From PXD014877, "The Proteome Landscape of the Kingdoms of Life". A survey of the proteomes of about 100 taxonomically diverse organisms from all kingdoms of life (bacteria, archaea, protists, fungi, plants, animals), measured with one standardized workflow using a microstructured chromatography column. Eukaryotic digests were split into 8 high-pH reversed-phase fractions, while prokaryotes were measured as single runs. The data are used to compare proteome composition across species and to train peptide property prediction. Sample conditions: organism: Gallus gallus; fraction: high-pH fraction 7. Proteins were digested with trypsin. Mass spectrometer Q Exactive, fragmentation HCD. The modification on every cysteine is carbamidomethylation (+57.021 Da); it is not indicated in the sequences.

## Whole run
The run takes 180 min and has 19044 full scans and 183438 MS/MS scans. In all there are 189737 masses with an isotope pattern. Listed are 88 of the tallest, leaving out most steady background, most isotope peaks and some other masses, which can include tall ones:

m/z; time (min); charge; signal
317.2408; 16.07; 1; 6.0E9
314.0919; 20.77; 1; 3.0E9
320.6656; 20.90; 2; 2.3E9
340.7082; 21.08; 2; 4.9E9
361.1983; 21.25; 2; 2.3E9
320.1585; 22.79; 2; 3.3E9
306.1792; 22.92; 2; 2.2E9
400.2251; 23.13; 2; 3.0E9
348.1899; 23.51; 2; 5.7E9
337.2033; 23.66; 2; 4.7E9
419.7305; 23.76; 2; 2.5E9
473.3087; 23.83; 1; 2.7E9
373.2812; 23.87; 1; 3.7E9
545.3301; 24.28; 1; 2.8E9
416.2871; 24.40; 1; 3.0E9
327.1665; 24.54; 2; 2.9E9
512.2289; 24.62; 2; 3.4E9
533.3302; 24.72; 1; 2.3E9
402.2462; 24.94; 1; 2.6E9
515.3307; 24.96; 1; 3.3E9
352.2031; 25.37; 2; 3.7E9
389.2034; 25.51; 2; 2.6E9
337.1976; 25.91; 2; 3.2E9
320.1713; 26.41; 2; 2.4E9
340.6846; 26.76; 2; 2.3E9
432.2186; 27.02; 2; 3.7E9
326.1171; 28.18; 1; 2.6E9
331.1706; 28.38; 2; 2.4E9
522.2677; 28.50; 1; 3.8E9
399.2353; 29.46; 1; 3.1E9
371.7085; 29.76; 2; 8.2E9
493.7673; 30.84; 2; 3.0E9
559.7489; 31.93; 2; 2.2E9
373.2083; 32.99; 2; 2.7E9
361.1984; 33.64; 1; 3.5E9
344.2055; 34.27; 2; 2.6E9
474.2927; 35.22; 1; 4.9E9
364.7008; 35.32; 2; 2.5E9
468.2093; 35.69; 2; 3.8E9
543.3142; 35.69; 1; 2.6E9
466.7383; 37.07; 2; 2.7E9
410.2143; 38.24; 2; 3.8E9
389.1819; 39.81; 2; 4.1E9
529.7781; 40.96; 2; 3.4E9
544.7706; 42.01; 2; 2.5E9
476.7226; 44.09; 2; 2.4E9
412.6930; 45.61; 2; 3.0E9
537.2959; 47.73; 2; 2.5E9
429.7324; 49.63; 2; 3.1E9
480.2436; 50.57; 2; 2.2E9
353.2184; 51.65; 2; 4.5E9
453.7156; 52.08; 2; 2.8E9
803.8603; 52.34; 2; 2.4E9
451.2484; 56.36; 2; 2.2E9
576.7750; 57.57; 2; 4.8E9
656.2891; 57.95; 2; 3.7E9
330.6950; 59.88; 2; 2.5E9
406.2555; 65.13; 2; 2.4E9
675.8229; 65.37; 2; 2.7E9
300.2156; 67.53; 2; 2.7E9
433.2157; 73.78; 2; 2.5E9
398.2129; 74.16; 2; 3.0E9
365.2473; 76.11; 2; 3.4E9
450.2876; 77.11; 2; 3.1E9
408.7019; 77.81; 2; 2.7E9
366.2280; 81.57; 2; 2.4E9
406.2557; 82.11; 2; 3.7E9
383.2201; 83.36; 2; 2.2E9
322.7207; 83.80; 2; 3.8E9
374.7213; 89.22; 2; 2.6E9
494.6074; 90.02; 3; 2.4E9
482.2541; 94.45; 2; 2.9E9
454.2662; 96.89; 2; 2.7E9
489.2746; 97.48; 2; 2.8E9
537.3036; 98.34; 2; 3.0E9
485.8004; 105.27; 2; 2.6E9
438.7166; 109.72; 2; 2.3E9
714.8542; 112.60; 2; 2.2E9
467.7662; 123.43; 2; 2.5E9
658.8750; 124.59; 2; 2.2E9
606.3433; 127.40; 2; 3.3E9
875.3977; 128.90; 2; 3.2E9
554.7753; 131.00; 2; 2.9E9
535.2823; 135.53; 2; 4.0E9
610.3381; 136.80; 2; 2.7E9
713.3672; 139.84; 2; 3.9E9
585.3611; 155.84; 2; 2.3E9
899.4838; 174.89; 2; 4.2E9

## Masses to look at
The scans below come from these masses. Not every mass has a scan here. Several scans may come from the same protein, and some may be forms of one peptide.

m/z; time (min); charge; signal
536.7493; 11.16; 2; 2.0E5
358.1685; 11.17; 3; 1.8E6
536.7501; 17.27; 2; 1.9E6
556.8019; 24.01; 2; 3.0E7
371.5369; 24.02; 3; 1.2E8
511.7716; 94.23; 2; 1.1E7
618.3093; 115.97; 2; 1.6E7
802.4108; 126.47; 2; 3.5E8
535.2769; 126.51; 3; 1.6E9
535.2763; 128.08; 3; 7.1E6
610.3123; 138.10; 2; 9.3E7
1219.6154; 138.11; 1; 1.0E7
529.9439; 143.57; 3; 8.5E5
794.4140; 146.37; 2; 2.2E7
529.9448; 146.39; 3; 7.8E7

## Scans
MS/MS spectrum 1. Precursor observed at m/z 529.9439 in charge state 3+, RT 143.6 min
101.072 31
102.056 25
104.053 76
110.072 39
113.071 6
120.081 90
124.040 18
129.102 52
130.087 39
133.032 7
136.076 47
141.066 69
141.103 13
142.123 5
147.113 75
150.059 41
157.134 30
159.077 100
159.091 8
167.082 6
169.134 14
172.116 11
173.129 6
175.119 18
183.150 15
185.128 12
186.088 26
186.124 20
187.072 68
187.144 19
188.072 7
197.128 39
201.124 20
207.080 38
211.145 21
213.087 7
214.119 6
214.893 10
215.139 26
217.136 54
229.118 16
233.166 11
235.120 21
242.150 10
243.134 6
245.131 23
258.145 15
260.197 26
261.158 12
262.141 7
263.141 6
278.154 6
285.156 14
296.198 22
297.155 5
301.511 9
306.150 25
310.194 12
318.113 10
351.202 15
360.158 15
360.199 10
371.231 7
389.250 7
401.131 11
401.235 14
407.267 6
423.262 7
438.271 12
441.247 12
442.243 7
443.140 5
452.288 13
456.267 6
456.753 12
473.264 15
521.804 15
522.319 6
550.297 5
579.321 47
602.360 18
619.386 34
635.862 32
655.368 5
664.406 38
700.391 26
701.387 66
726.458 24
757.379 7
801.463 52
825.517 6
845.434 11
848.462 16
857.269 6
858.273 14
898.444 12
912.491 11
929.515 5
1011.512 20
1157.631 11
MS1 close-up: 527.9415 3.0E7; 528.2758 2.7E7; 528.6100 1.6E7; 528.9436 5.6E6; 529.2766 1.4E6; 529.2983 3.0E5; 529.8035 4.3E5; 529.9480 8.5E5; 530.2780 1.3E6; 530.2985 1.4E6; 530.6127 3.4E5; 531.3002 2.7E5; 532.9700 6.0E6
Annotated peaks: 147.113 y1+ +K, 260.197 y2+ +L, 407.267 y3+ +F, 664.406 y6+ +GSL, 801.463 y7+ +H, 401.235 y7++, 929.515 y8+ +Q, 521.804 y9++ +L, 1157.631 y10+ +D, 579.321 y10++, 635.862 y11++ +L, 701.387 y12++ +M, 187.072 b2+ +GE, 318.113 b3+ +M, 129.102 y1-H2O+, 130.087 y1-NH3+, 912.491 y8-NH3+, 456.753 y8-NH3++, 159.077 a2+, 258.145 int(GSL), 360.158 int(MLD), 101.072 immonium Q, 102.056 immonium E, 104.053 immonium M, 110.072 immonium H, 120.081 immonium F
Suggested sequence: GEMLDLQHGSLFLK
Probability correct: 99%
Source protein: L-lactate dehydrogenase A chain (LDHA, P00340) (or a close relative)

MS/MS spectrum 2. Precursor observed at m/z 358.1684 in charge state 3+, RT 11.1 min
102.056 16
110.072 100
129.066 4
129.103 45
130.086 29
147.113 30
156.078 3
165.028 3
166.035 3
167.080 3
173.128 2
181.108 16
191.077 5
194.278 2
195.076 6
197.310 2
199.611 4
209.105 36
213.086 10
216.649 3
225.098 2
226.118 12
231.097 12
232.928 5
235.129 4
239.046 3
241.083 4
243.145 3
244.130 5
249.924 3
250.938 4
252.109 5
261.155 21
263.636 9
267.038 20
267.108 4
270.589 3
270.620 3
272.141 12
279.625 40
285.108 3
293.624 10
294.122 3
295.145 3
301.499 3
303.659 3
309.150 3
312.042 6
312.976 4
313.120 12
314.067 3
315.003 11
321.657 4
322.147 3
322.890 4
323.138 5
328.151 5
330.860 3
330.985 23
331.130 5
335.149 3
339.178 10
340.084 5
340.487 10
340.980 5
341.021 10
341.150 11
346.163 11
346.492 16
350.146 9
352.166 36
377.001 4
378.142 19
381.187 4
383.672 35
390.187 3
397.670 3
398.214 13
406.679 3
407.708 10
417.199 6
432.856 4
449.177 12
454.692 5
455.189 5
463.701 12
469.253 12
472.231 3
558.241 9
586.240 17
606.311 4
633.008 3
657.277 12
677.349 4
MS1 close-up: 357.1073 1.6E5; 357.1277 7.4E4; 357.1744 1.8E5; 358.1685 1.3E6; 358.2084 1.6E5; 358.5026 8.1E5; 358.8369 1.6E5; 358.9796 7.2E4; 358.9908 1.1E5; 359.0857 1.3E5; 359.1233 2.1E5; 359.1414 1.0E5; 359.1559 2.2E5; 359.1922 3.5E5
Annotated peaks: 147.113 y1+ +K, 261.155 y2+ +N, 398.214 y3+ +H, 199.611 y3++, 469.253 y4+ +A, 235.129 y4++, 606.311 y5+ +H, 303.659 y5++, 677.349 y6+ +A, 339.178 y6++, 407.708 y7++ +H, 272.141 y7+++, 472.231 y8++ +E, 406.679 b7++, 463.701 b8++ +N, 129.103 y1-H2O+, 130.086 y1-NH3+, 243.145 y2-H2O+, 244.130 y2-NH3+, 381.187 y3-NH3+, 295.145 y5-NH3++, 241.083 b2-H2O+, 378.142 b3-H2O+, 449.177 b4-H2O+, 586.240 b5-H2O+, 293.624 b5-H2O++, 657.277 b6-H2O+, 397.670 b7-H2O++, 454.692 b8-H2O++, 455.189 b8-NH3++, 102.056 a1+, 231.097 a2+, 352.166 parent-H2O+++, 181.108 int(HA-CO), 209.105 int(HA), 252.109 int(HN), 267.108 int(EH), 346.163 int(HAH), 417.199 int(HAHA), 110.072 immonium H
Suggested sequence: EEHAHAHNK
Probability correct: 99%
Source protein: L-lactate dehydrogenase A chain (LDHA, P00340)

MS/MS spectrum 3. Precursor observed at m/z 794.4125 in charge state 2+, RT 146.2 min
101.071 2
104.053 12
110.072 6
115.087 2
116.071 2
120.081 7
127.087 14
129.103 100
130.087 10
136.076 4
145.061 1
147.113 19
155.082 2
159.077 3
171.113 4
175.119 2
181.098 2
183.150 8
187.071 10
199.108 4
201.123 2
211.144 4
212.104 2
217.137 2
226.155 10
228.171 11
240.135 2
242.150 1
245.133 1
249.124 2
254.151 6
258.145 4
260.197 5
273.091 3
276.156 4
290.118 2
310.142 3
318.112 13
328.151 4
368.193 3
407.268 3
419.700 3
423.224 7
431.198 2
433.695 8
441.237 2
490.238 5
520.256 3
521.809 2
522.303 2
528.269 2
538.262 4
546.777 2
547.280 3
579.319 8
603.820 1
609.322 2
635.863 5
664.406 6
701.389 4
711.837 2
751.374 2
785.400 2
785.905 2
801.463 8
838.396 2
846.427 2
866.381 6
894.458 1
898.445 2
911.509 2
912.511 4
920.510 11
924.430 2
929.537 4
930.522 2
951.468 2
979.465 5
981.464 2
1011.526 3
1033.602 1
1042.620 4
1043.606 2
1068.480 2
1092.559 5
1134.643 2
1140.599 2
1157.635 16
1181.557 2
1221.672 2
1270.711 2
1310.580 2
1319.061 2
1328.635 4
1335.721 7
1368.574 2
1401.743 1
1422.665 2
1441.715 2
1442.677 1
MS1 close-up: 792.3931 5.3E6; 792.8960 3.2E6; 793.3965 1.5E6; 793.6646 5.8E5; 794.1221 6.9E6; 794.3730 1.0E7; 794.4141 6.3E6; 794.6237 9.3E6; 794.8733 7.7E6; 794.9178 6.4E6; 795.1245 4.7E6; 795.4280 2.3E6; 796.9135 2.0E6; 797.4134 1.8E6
The same neutral mass as scan 1, in a different charge state, but 3 min later. The peaks in common include that scan's y3+, y6+, y7+, y9++, y10+, y10++, y11++ and y12++.
Annotated peaks: 147.113 y1+ +K, 260.197 y2+ +L, 407.268 y3+ +F, 664.406 y6+ +GSL, 801.463 y7+ +H, 929.537 y8+ +Q, 1042.620 y9+ +L, 521.809 y9++, 1157.635 y10+ +D, 579.319 y10++, 1270.711 y11+ +L, 635.863 y11++, 1401.743 y12+ +M, 701.389 y12++, 187.071 b2+ +GE, 318.112 b3+ +M, 431.198 b4+ +L, 924.430 b8+, 981.464 b9+ +G, 1068.480 b10+ +S, 1181.557 b11+ +L, 1328.635 b12+ +F, 1441.715 b13+ +L, 129.103 y1-H2O+, 130.087 y1-NH3+, 911.509 y8-H2O+, 912.511 y8-NH3+, 1140.599 y10-NH3+, 159.077 a2+, 290.118 a3+, 785.400 parent-H2O++, 785.905 parent-NH3++, 240.135 int(GSL-H2O), 258.145 int(GSL), 101.071 immonium Q, 104.053 immonium M, 110.072 immonium H, 120.081 immonium F
Suggested sequence: GEMLDLQHGSLFLK
Probability correct: 99%
Source protein: L-lactate dehydrogenase A chain (LDHA, P00340) (or a close relative)

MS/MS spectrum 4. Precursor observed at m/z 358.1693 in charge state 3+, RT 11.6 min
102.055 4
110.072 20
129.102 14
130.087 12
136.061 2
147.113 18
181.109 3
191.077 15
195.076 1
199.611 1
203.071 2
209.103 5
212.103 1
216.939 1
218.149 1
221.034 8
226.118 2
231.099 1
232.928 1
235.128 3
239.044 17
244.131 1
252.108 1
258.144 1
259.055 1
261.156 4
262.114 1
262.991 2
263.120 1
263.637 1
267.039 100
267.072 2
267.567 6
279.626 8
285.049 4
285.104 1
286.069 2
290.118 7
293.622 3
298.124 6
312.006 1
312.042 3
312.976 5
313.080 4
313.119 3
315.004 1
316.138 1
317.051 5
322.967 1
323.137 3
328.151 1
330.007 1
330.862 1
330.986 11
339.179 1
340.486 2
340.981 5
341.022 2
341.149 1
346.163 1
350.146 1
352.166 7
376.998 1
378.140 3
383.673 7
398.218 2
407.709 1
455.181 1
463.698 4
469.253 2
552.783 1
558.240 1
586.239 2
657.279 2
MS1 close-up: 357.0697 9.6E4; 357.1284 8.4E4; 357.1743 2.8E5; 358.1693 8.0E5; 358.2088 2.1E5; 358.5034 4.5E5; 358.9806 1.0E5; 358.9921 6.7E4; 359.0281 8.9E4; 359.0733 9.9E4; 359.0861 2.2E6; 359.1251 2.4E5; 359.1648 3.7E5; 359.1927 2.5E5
The same precursor as scan 2. The peaks in common include that scan's y1+, y2+, y3+, y3++, y4+, y4++, y6++ and y7++.
Annotated peaks: 147.113 y1+ +K, 261.156 y2+ +N, 398.218 y3+ +H, 199.611 y3++, 469.253 y4+ +A, 235.128 y4++, 339.179 y6++ +AH, 407.709 y7++ +H, 463.698 b8++, 129.102 y1-H2O+, 130.087 y1-NH3+, 244.131 y2-NH3+, 378.140 b3-H2O+, 586.239 b5-H2O+, 293.622 b5-H2O++, 657.279 b6-H2O+, 455.181 b8-NH3++, 102.055 a1+, 231.099 a2+, 352.166 parent-H2O+++, 346.163 int(HAH), 110.072 immonium H
Suggested sequence: EEHAHAHNK
Probability correct: 99%
Source protein: L-lactate dehydrogenase A chain (LDHA, P00340)

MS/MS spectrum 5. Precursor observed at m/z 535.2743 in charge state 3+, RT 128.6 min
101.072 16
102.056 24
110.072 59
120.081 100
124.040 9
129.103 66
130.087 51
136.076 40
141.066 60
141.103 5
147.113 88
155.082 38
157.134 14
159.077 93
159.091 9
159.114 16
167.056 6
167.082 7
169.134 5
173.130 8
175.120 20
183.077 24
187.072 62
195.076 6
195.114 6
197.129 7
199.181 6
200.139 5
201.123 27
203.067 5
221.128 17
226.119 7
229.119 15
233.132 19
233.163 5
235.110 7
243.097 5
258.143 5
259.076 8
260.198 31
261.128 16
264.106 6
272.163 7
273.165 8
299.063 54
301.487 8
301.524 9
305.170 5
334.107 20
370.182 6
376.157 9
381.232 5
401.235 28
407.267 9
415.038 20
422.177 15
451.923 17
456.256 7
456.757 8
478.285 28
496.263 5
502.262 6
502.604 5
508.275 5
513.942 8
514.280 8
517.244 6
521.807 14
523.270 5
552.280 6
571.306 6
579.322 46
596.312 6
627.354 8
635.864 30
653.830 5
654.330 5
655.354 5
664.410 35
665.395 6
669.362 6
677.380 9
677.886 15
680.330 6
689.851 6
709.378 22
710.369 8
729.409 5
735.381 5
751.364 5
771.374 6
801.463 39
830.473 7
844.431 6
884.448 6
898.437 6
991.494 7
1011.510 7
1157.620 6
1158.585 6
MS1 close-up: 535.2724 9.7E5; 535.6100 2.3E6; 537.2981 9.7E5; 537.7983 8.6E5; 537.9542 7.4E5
Relative to scan 3, the neutral mass is about 15.99 Da heavier. The peaks in common include that scan's y1+, y2+, y3+, y6+, y7+, y9++, y10++ and y11++. Moved by the same mass, divided by the ion's charge: scan 3's b3+ to 334.107, y12++ to 709.378.
Annotated peaks: 147.113 y1+ +K, 260.198 y2+ +L, 407.267 y3+ +F, 664.410 y6+ +GSL, 801.463 y7+ +H, 401.235 y7++, 521.807 y9++ +LQ, 579.322 y10++ +D, 635.864 y11++ +L, 709.378 y12++ +M(ox), 187.072 b2+ +GE, 334.107 b3+ +M(ox), 129.103 y1-H2O+, 130.087 y1-NH3+, 456.256 y8-H2O++, 456.757 y8-NH3++, 627.354 y11-NH3++, 677.380 y12-CH4SO++, 159.077 a2+, 513.942 parent-CH4SO+++, 173.130 int(SL-CO), 201.123 int(SL), 229.119 int(LD), 233.132 int(M(ox)L-CO), 258.143 int(GSL), 261.128 int(M(ox)L), 376.157 int(M(ox)LD), 101.072 immonium Q, 102.056 immonium E, 110.072 immonium H, 120.081 immonium F, 514.280 parent-CH4SO+++ 13C
Suggested sequence: GEM(ox)LDLQHGSLFLK
Probability correct: 99%
Source protein: L-lactate dehydrogenase A chain (LDHA, P00340) (or a close relative)

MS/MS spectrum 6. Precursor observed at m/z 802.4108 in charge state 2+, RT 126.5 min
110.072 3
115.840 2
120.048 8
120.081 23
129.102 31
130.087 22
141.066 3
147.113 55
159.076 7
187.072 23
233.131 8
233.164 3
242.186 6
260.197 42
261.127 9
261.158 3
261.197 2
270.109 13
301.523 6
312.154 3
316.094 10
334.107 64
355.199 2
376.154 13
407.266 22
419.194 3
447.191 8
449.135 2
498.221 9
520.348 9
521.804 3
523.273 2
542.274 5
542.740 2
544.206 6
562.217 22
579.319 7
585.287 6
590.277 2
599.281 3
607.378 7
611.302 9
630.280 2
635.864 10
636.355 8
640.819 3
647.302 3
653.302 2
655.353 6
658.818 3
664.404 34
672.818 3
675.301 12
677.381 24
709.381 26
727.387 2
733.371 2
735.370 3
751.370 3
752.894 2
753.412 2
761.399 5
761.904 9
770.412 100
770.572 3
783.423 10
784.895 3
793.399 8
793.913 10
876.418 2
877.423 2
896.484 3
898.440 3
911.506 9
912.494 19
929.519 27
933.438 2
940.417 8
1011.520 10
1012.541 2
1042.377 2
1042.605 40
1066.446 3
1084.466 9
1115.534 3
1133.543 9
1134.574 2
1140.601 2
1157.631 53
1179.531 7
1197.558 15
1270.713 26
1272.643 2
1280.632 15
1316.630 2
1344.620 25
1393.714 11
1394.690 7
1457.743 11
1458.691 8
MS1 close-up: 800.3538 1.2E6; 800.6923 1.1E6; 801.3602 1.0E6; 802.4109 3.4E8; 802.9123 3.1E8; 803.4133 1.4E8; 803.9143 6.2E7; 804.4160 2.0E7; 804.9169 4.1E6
The same neutral mass as scan 5, in a different charge state, but 2 min earlier. Shared peaks include that scan's y1+, y2+, y3+, y6+, y9++, y10++, y11++ and y12++.
Annotated peaks: 147.113 y1+ +K, 260.197 y2+ +L, 407.266 y3+ +F, 520.348 y4+ +L, 607.378 y5+ +S, 664.404 y6+ +G, 929.519 y8+ +QH, 1042.605 y9+ +L, 521.804 y9++, 1157.631 y10+ +D, 579.319 y10++, 1270.713 y11+ +L, 635.864 y11++, 709.381 y12++ +M(ox), 187.072 b2+ +GE, 334.107 b3+ +M(ox), 447.191 b4+ +L, 562.217 b5+ +D, 675.301 b6+ +L, 940.417 b8+ +QH, 1084.466 b10+ +GS, 542.740 b10++, 1197.558 b11+ +L, 599.281 b11++, 1344.620 b12+ +F, 672.818 b12++, 129.102 y1-H2O+, 130.087 y1-NH3+, 242.186 y2-H2O+, 911.506 y8-H2O+, 912.494 y8-NH3+, 1140.601 y10-NH3+, 677.381 y12-CH4SO++, 270.109 b3-CH4SO+, 316.094 b3-H2O+, 498.221 b5-CH4SO+, 544.206 b5-H2O+, 611.302 b6-CH4SO+, 876.418 b8-CH4SO+, 933.438 b9-CH4SO+, 590.277 b11-H2O++, 1280.632 b12-CH4SO+, 1393.714 b13-CH4SO+, 159.076 a2+, 419.194 a4+, 1316.630 a12+, 770.412 parent-CH4SO++, 793.399 parent-H2O++, 233.131 int(M(ox)L-CO), 233.164 int(LF-CO), 261.127 int(M(ox)L), 261.158 int(LF), 376.154 int(M(ox)LD), 110.072 immonium H, 120.081 immonium F, 877.423 b8-CH4SO+ 13C
Suggested sequence: GEM(ox)LDLQHGSLFLK
Probability correct: 99%
Source protein: L-lactate dehydrogenase A chain (LDHA, P00340) (or a close relative)

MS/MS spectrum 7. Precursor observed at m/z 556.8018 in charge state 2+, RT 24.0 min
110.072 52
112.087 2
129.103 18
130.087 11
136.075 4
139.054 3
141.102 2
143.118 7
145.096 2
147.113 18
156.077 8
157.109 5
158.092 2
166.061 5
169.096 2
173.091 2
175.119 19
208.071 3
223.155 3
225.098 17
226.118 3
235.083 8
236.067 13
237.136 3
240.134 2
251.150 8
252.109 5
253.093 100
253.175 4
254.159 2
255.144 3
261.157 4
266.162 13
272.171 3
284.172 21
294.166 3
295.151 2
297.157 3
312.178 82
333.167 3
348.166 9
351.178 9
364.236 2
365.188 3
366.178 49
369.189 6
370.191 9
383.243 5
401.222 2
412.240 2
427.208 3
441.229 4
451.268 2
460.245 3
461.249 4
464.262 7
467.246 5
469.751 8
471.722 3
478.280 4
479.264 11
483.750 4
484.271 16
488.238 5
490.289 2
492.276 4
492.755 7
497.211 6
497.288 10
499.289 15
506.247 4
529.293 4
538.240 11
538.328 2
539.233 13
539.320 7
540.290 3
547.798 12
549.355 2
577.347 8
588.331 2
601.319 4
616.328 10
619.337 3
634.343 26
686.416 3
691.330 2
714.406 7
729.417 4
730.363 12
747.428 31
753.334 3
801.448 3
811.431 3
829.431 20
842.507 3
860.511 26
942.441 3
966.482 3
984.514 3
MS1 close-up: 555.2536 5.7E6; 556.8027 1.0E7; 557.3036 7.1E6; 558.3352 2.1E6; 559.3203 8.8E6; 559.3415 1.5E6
Annotated peaks: 147.113 y1+ +K, 284.172 y2+ +H, 383.243 y3+ +V, 497.288 y4+ +N, 634.343 y5+ +H, 747.428 y6+ +I, 860.511 y7+ +L, 499.289 y8++ +H, 253.093 b2+ +DH, 366.178 b3+ +L, 479.264 b4+ +I, 240.134 b4++, 730.363 b6+ +HN, 829.431 b7+ +V, 483.750 b8++ +H, 129.103 y1-H2O+, 130.087 y1-NH3+, 266.162 y2-H2O+, 235.083 b2-H2O+, 348.166 b3-H2O+, 461.249 b4-H2O+, 225.098 a2+, 451.268 a4+, 547.798 parent-H2O++, 223.155 int(HL-CO), 237.136 int(VH), 251.150 int(HL), 252.109 int(HN), 351.178 int(HNV), 364.236 int(HLI), 464.262 int(IHNV), 478.280 int(LIHN), 488.238 int(HNVH), 110.072 immonium H
Suggested sequence: DHLIHNVHK
Probability correct: 99%
Source protein: L-lactate dehydrogenase A chain (LDHA, P00340)

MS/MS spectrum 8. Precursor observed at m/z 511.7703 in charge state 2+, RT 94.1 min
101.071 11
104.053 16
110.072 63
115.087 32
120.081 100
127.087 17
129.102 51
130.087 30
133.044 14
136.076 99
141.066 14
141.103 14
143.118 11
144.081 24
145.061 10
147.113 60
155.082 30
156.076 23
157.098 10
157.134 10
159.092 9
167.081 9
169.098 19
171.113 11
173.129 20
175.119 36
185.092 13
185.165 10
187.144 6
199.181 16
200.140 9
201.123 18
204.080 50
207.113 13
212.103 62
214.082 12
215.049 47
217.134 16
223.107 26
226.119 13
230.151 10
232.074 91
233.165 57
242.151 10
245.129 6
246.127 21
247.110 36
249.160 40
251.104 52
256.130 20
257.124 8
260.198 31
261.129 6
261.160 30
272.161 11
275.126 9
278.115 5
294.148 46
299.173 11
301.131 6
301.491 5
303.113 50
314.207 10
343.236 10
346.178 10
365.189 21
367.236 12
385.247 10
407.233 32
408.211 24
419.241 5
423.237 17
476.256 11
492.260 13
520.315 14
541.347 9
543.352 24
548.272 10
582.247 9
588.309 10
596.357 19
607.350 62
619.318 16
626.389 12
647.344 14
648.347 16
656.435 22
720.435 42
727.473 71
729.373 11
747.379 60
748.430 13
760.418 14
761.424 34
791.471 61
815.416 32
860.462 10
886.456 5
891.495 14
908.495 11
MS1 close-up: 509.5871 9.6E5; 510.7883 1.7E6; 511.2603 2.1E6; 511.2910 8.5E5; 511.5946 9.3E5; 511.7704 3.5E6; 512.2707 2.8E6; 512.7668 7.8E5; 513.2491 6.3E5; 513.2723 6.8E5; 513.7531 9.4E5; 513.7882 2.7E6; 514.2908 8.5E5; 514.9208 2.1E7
Annotated peaks: 147.113 y1+ +K, 294.148 y2+ +M(ox), 407.233 y3+ +L, 520.315 y4+ +I, 607.350 y5+ +S, 720.435 y6+ +I, 791.471 y7+ +A, 476.256 y8++ +C, 232.074 b2+ +AC, 303.113 b3+ +A, 129.102 y1-H2O+, 130.087 y1-NH3+, 230.151 y2-CH4SO+, 343.236 y3-CH4SO+, 543.352 y5-CH4SO+, 656.435 y6-CH4SO+, 727.473 y7-CH4SO+, 204.080 a2+, 272.161 int(AIS), 314.207 int(ISI), 385.247 int(AISI), 104.053 immonium M, 133.044 immonium C(cam)
Suggested sequence: ACAISILM(ox)K
Probability correct: 99%
Source protein: L-lactate dehydrogenase A chain (LDHA, P00340)

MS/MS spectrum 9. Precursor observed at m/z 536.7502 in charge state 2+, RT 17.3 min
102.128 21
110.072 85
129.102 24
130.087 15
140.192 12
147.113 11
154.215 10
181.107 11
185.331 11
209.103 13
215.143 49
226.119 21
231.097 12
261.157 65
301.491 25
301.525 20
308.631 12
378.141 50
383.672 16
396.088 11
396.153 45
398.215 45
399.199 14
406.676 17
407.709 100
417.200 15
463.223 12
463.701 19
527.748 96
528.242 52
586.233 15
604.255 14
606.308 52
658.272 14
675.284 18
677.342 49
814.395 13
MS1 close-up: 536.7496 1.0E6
The same neutral mass as scan 4, at another charge, but 6 min later. The peaks in common include that scan's b8++, y1+, y2+, y3+ and y7++.
Annotated peaks: 147.113 y1+ +K, 261.157 y2+ +N, 398.215 y3+ +H, 606.308 y5+ +HA, 677.342 y6+ +A, 814.395 y7+ +H, 407.709 y7++, 396.153 b3+ +EEH, 604.255 b5+ +AH, 675.284 b6+ +A, 406.676 b7++ +H, 463.701 b8++ +N, 129.102 y1-H2O+, 130.087 y1-NH3+, 399.199 y7-NH3++, 463.223 y8-H2O++, 378.141 b3-H2O+, 586.233 b5-H2O+, 231.097 a2+, 527.748 parent-H2O++, 528.242 parent-NH3++, 209.103 int(HA), 417.200 int(HAHA), 110.072 immonium H
Suggested sequence: EEHAHAHNK
Probability correct: 99%
Source protein: L-lactate dehydrogenase A chain (LDHA, P00340)

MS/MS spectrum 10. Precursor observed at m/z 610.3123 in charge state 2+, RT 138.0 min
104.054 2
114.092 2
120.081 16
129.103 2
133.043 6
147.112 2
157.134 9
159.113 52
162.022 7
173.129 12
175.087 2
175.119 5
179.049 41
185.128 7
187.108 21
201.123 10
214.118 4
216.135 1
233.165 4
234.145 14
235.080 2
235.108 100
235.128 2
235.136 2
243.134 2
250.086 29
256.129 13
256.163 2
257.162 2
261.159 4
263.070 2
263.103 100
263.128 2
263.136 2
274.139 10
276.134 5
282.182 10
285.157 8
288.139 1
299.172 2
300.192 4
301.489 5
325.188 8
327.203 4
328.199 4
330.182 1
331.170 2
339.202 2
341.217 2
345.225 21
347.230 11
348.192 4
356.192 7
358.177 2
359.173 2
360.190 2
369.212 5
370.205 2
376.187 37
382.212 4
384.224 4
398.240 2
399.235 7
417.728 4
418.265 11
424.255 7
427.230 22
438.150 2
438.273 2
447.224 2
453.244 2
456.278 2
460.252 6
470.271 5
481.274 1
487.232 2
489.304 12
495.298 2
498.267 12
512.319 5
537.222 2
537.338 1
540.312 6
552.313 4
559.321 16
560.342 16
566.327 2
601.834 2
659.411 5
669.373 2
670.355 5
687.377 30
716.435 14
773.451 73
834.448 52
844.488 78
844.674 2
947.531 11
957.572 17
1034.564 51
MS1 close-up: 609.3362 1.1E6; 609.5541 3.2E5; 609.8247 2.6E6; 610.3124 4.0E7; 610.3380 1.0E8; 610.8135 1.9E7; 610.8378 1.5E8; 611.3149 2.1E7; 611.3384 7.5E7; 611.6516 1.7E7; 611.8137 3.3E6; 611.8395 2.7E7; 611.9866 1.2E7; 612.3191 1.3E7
Annotated peaks: 179.049 y1+ +C, 250.086 y2+ +A, 438.150 y4+ +GM, 537.222 y5+ +V, 201.123 b2+ +IS, 300.192 b3+ +V, 456.278 b5+ +VG, 282.182 b3-H2O+, 438.273 b5-H2O+, 537.338 b6-H2O+, 173.129 a2+, 104.054 immonium M, 133.043 immonium C(cam)
Suggested sequence: ISVVGVGAVGMAC
Probability correct: 85%
Alternative assignments: none of these 15%
Source protein: L-lactate dehydrogenase A chain (LDHA, P00340)

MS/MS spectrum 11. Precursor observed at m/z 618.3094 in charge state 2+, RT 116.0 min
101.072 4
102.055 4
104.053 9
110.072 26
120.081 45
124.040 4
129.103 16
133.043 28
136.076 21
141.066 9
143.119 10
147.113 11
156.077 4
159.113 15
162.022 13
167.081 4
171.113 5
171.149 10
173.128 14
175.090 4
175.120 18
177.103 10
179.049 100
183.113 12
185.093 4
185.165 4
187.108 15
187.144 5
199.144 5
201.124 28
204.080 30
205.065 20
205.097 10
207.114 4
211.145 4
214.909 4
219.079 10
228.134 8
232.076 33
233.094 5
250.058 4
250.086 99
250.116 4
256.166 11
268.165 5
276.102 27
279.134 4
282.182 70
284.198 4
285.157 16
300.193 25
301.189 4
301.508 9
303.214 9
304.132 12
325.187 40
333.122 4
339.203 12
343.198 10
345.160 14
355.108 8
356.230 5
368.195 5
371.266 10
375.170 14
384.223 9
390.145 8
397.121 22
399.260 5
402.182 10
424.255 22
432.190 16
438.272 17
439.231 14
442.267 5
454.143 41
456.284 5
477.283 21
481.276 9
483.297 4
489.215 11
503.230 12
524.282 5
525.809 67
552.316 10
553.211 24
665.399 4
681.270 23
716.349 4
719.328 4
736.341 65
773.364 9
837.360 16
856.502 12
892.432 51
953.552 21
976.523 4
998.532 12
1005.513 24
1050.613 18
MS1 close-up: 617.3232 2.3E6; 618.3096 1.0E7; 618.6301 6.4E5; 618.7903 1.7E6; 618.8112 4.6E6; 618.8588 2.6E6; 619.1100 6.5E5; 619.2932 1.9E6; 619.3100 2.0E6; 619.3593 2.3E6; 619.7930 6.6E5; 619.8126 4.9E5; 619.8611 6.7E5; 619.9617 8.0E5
Against scan 10, the neutral mass is about 15.99 Da heavier. Shared peaks include scan 10's b2+, b3+, b5+, y1+ and y2+. Moved by the same mass: that scan's y4+ to 454.143, y5+ to 553.211.
Annotated peaks: 179.049 y1+ +C, 250.086 y2+ +A, 397.121 y3+ +M(ox), 454.143 y4+ +G, 553.211 y5+ +V, 681.270 y7+ +GA, 837.360 y9+ +GV, 201.124 b2+ +IS, 300.193 b3+ +V, 399.260 b4+ +V, 456.284 b5+ +G, 232.076 y2-H2O+, 333.122 y3-CH4SO+, 390.145 y4-CH4SO+, 489.215 y5-CH4SO+, 773.364 y9-CH4SO+, 183.113 b2-H2O+, 282.182 b3-H2O+, 438.272 b5-H2O+, 665.399 b8-H2O+, 173.128 a2+, 371.266 a4+, 228.134 int(VGA), 256.166 int(VVG), 276.102 int(GM(ox)A), 285.157 int(GVGA), 304.132 int(VGM(ox)), 343.198 int(SVVG), 375.170 int(AVGM(ox)), 104.053 immonium M, 133.043 immonium C(cam)
Suggested sequence: ISVVGVGAVGM(ox)AC
Probability correct: 99%
Source protein: L-lactate dehydrogenase A chain (LDHA, P00340)

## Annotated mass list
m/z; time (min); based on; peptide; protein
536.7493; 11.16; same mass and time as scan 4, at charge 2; EEHAHAHNK; LDHA
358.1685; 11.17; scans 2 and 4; EEHAHAHNK; LDHA
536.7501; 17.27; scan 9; EEHAHAHNK; LDHA
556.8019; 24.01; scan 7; DHLIHNVHK; LDHA
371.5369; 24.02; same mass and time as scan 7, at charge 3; DHLIHNVHK; LDHA
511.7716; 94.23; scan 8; ACAISILM(ox)K; LDHA
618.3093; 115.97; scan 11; ISVVGVGAVGM(ox)AC; LDHA
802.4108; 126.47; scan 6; GEM(ox)LDLQHGSLFLK; LDHA (or a close relative)
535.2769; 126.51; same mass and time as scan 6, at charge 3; GEM(ox)LDLQHGSLFLK; LDHA (or a close relative)
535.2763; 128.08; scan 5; GEM(ox)LDLQHGSLFLK; LDHA (or a close relative)
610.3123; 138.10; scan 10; ISVVGVGAVGMAC; LDHA
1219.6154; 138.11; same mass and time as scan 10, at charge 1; ISVVGVGAVGMAC; LDHA
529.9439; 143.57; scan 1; GEMLDLQHGSLFLK; LDHA (or a close relative)
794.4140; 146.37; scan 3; GEMLDLQHGSLFLK; LDHA (or a close relative)
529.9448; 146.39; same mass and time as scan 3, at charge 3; GEMLDLQHGSLFLK; LDHA (or a close relative)

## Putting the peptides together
- Scans 1, 2, 3, 4, 5, 6, 7, 8, 9, 10 and 11: 5 peptides of L-lactate dehydrogenase A chain (LDHA, P00340). These scans cover residues 5-42 and 60-73 of its 332 residues. 1 of the peptides could also come from a close relative.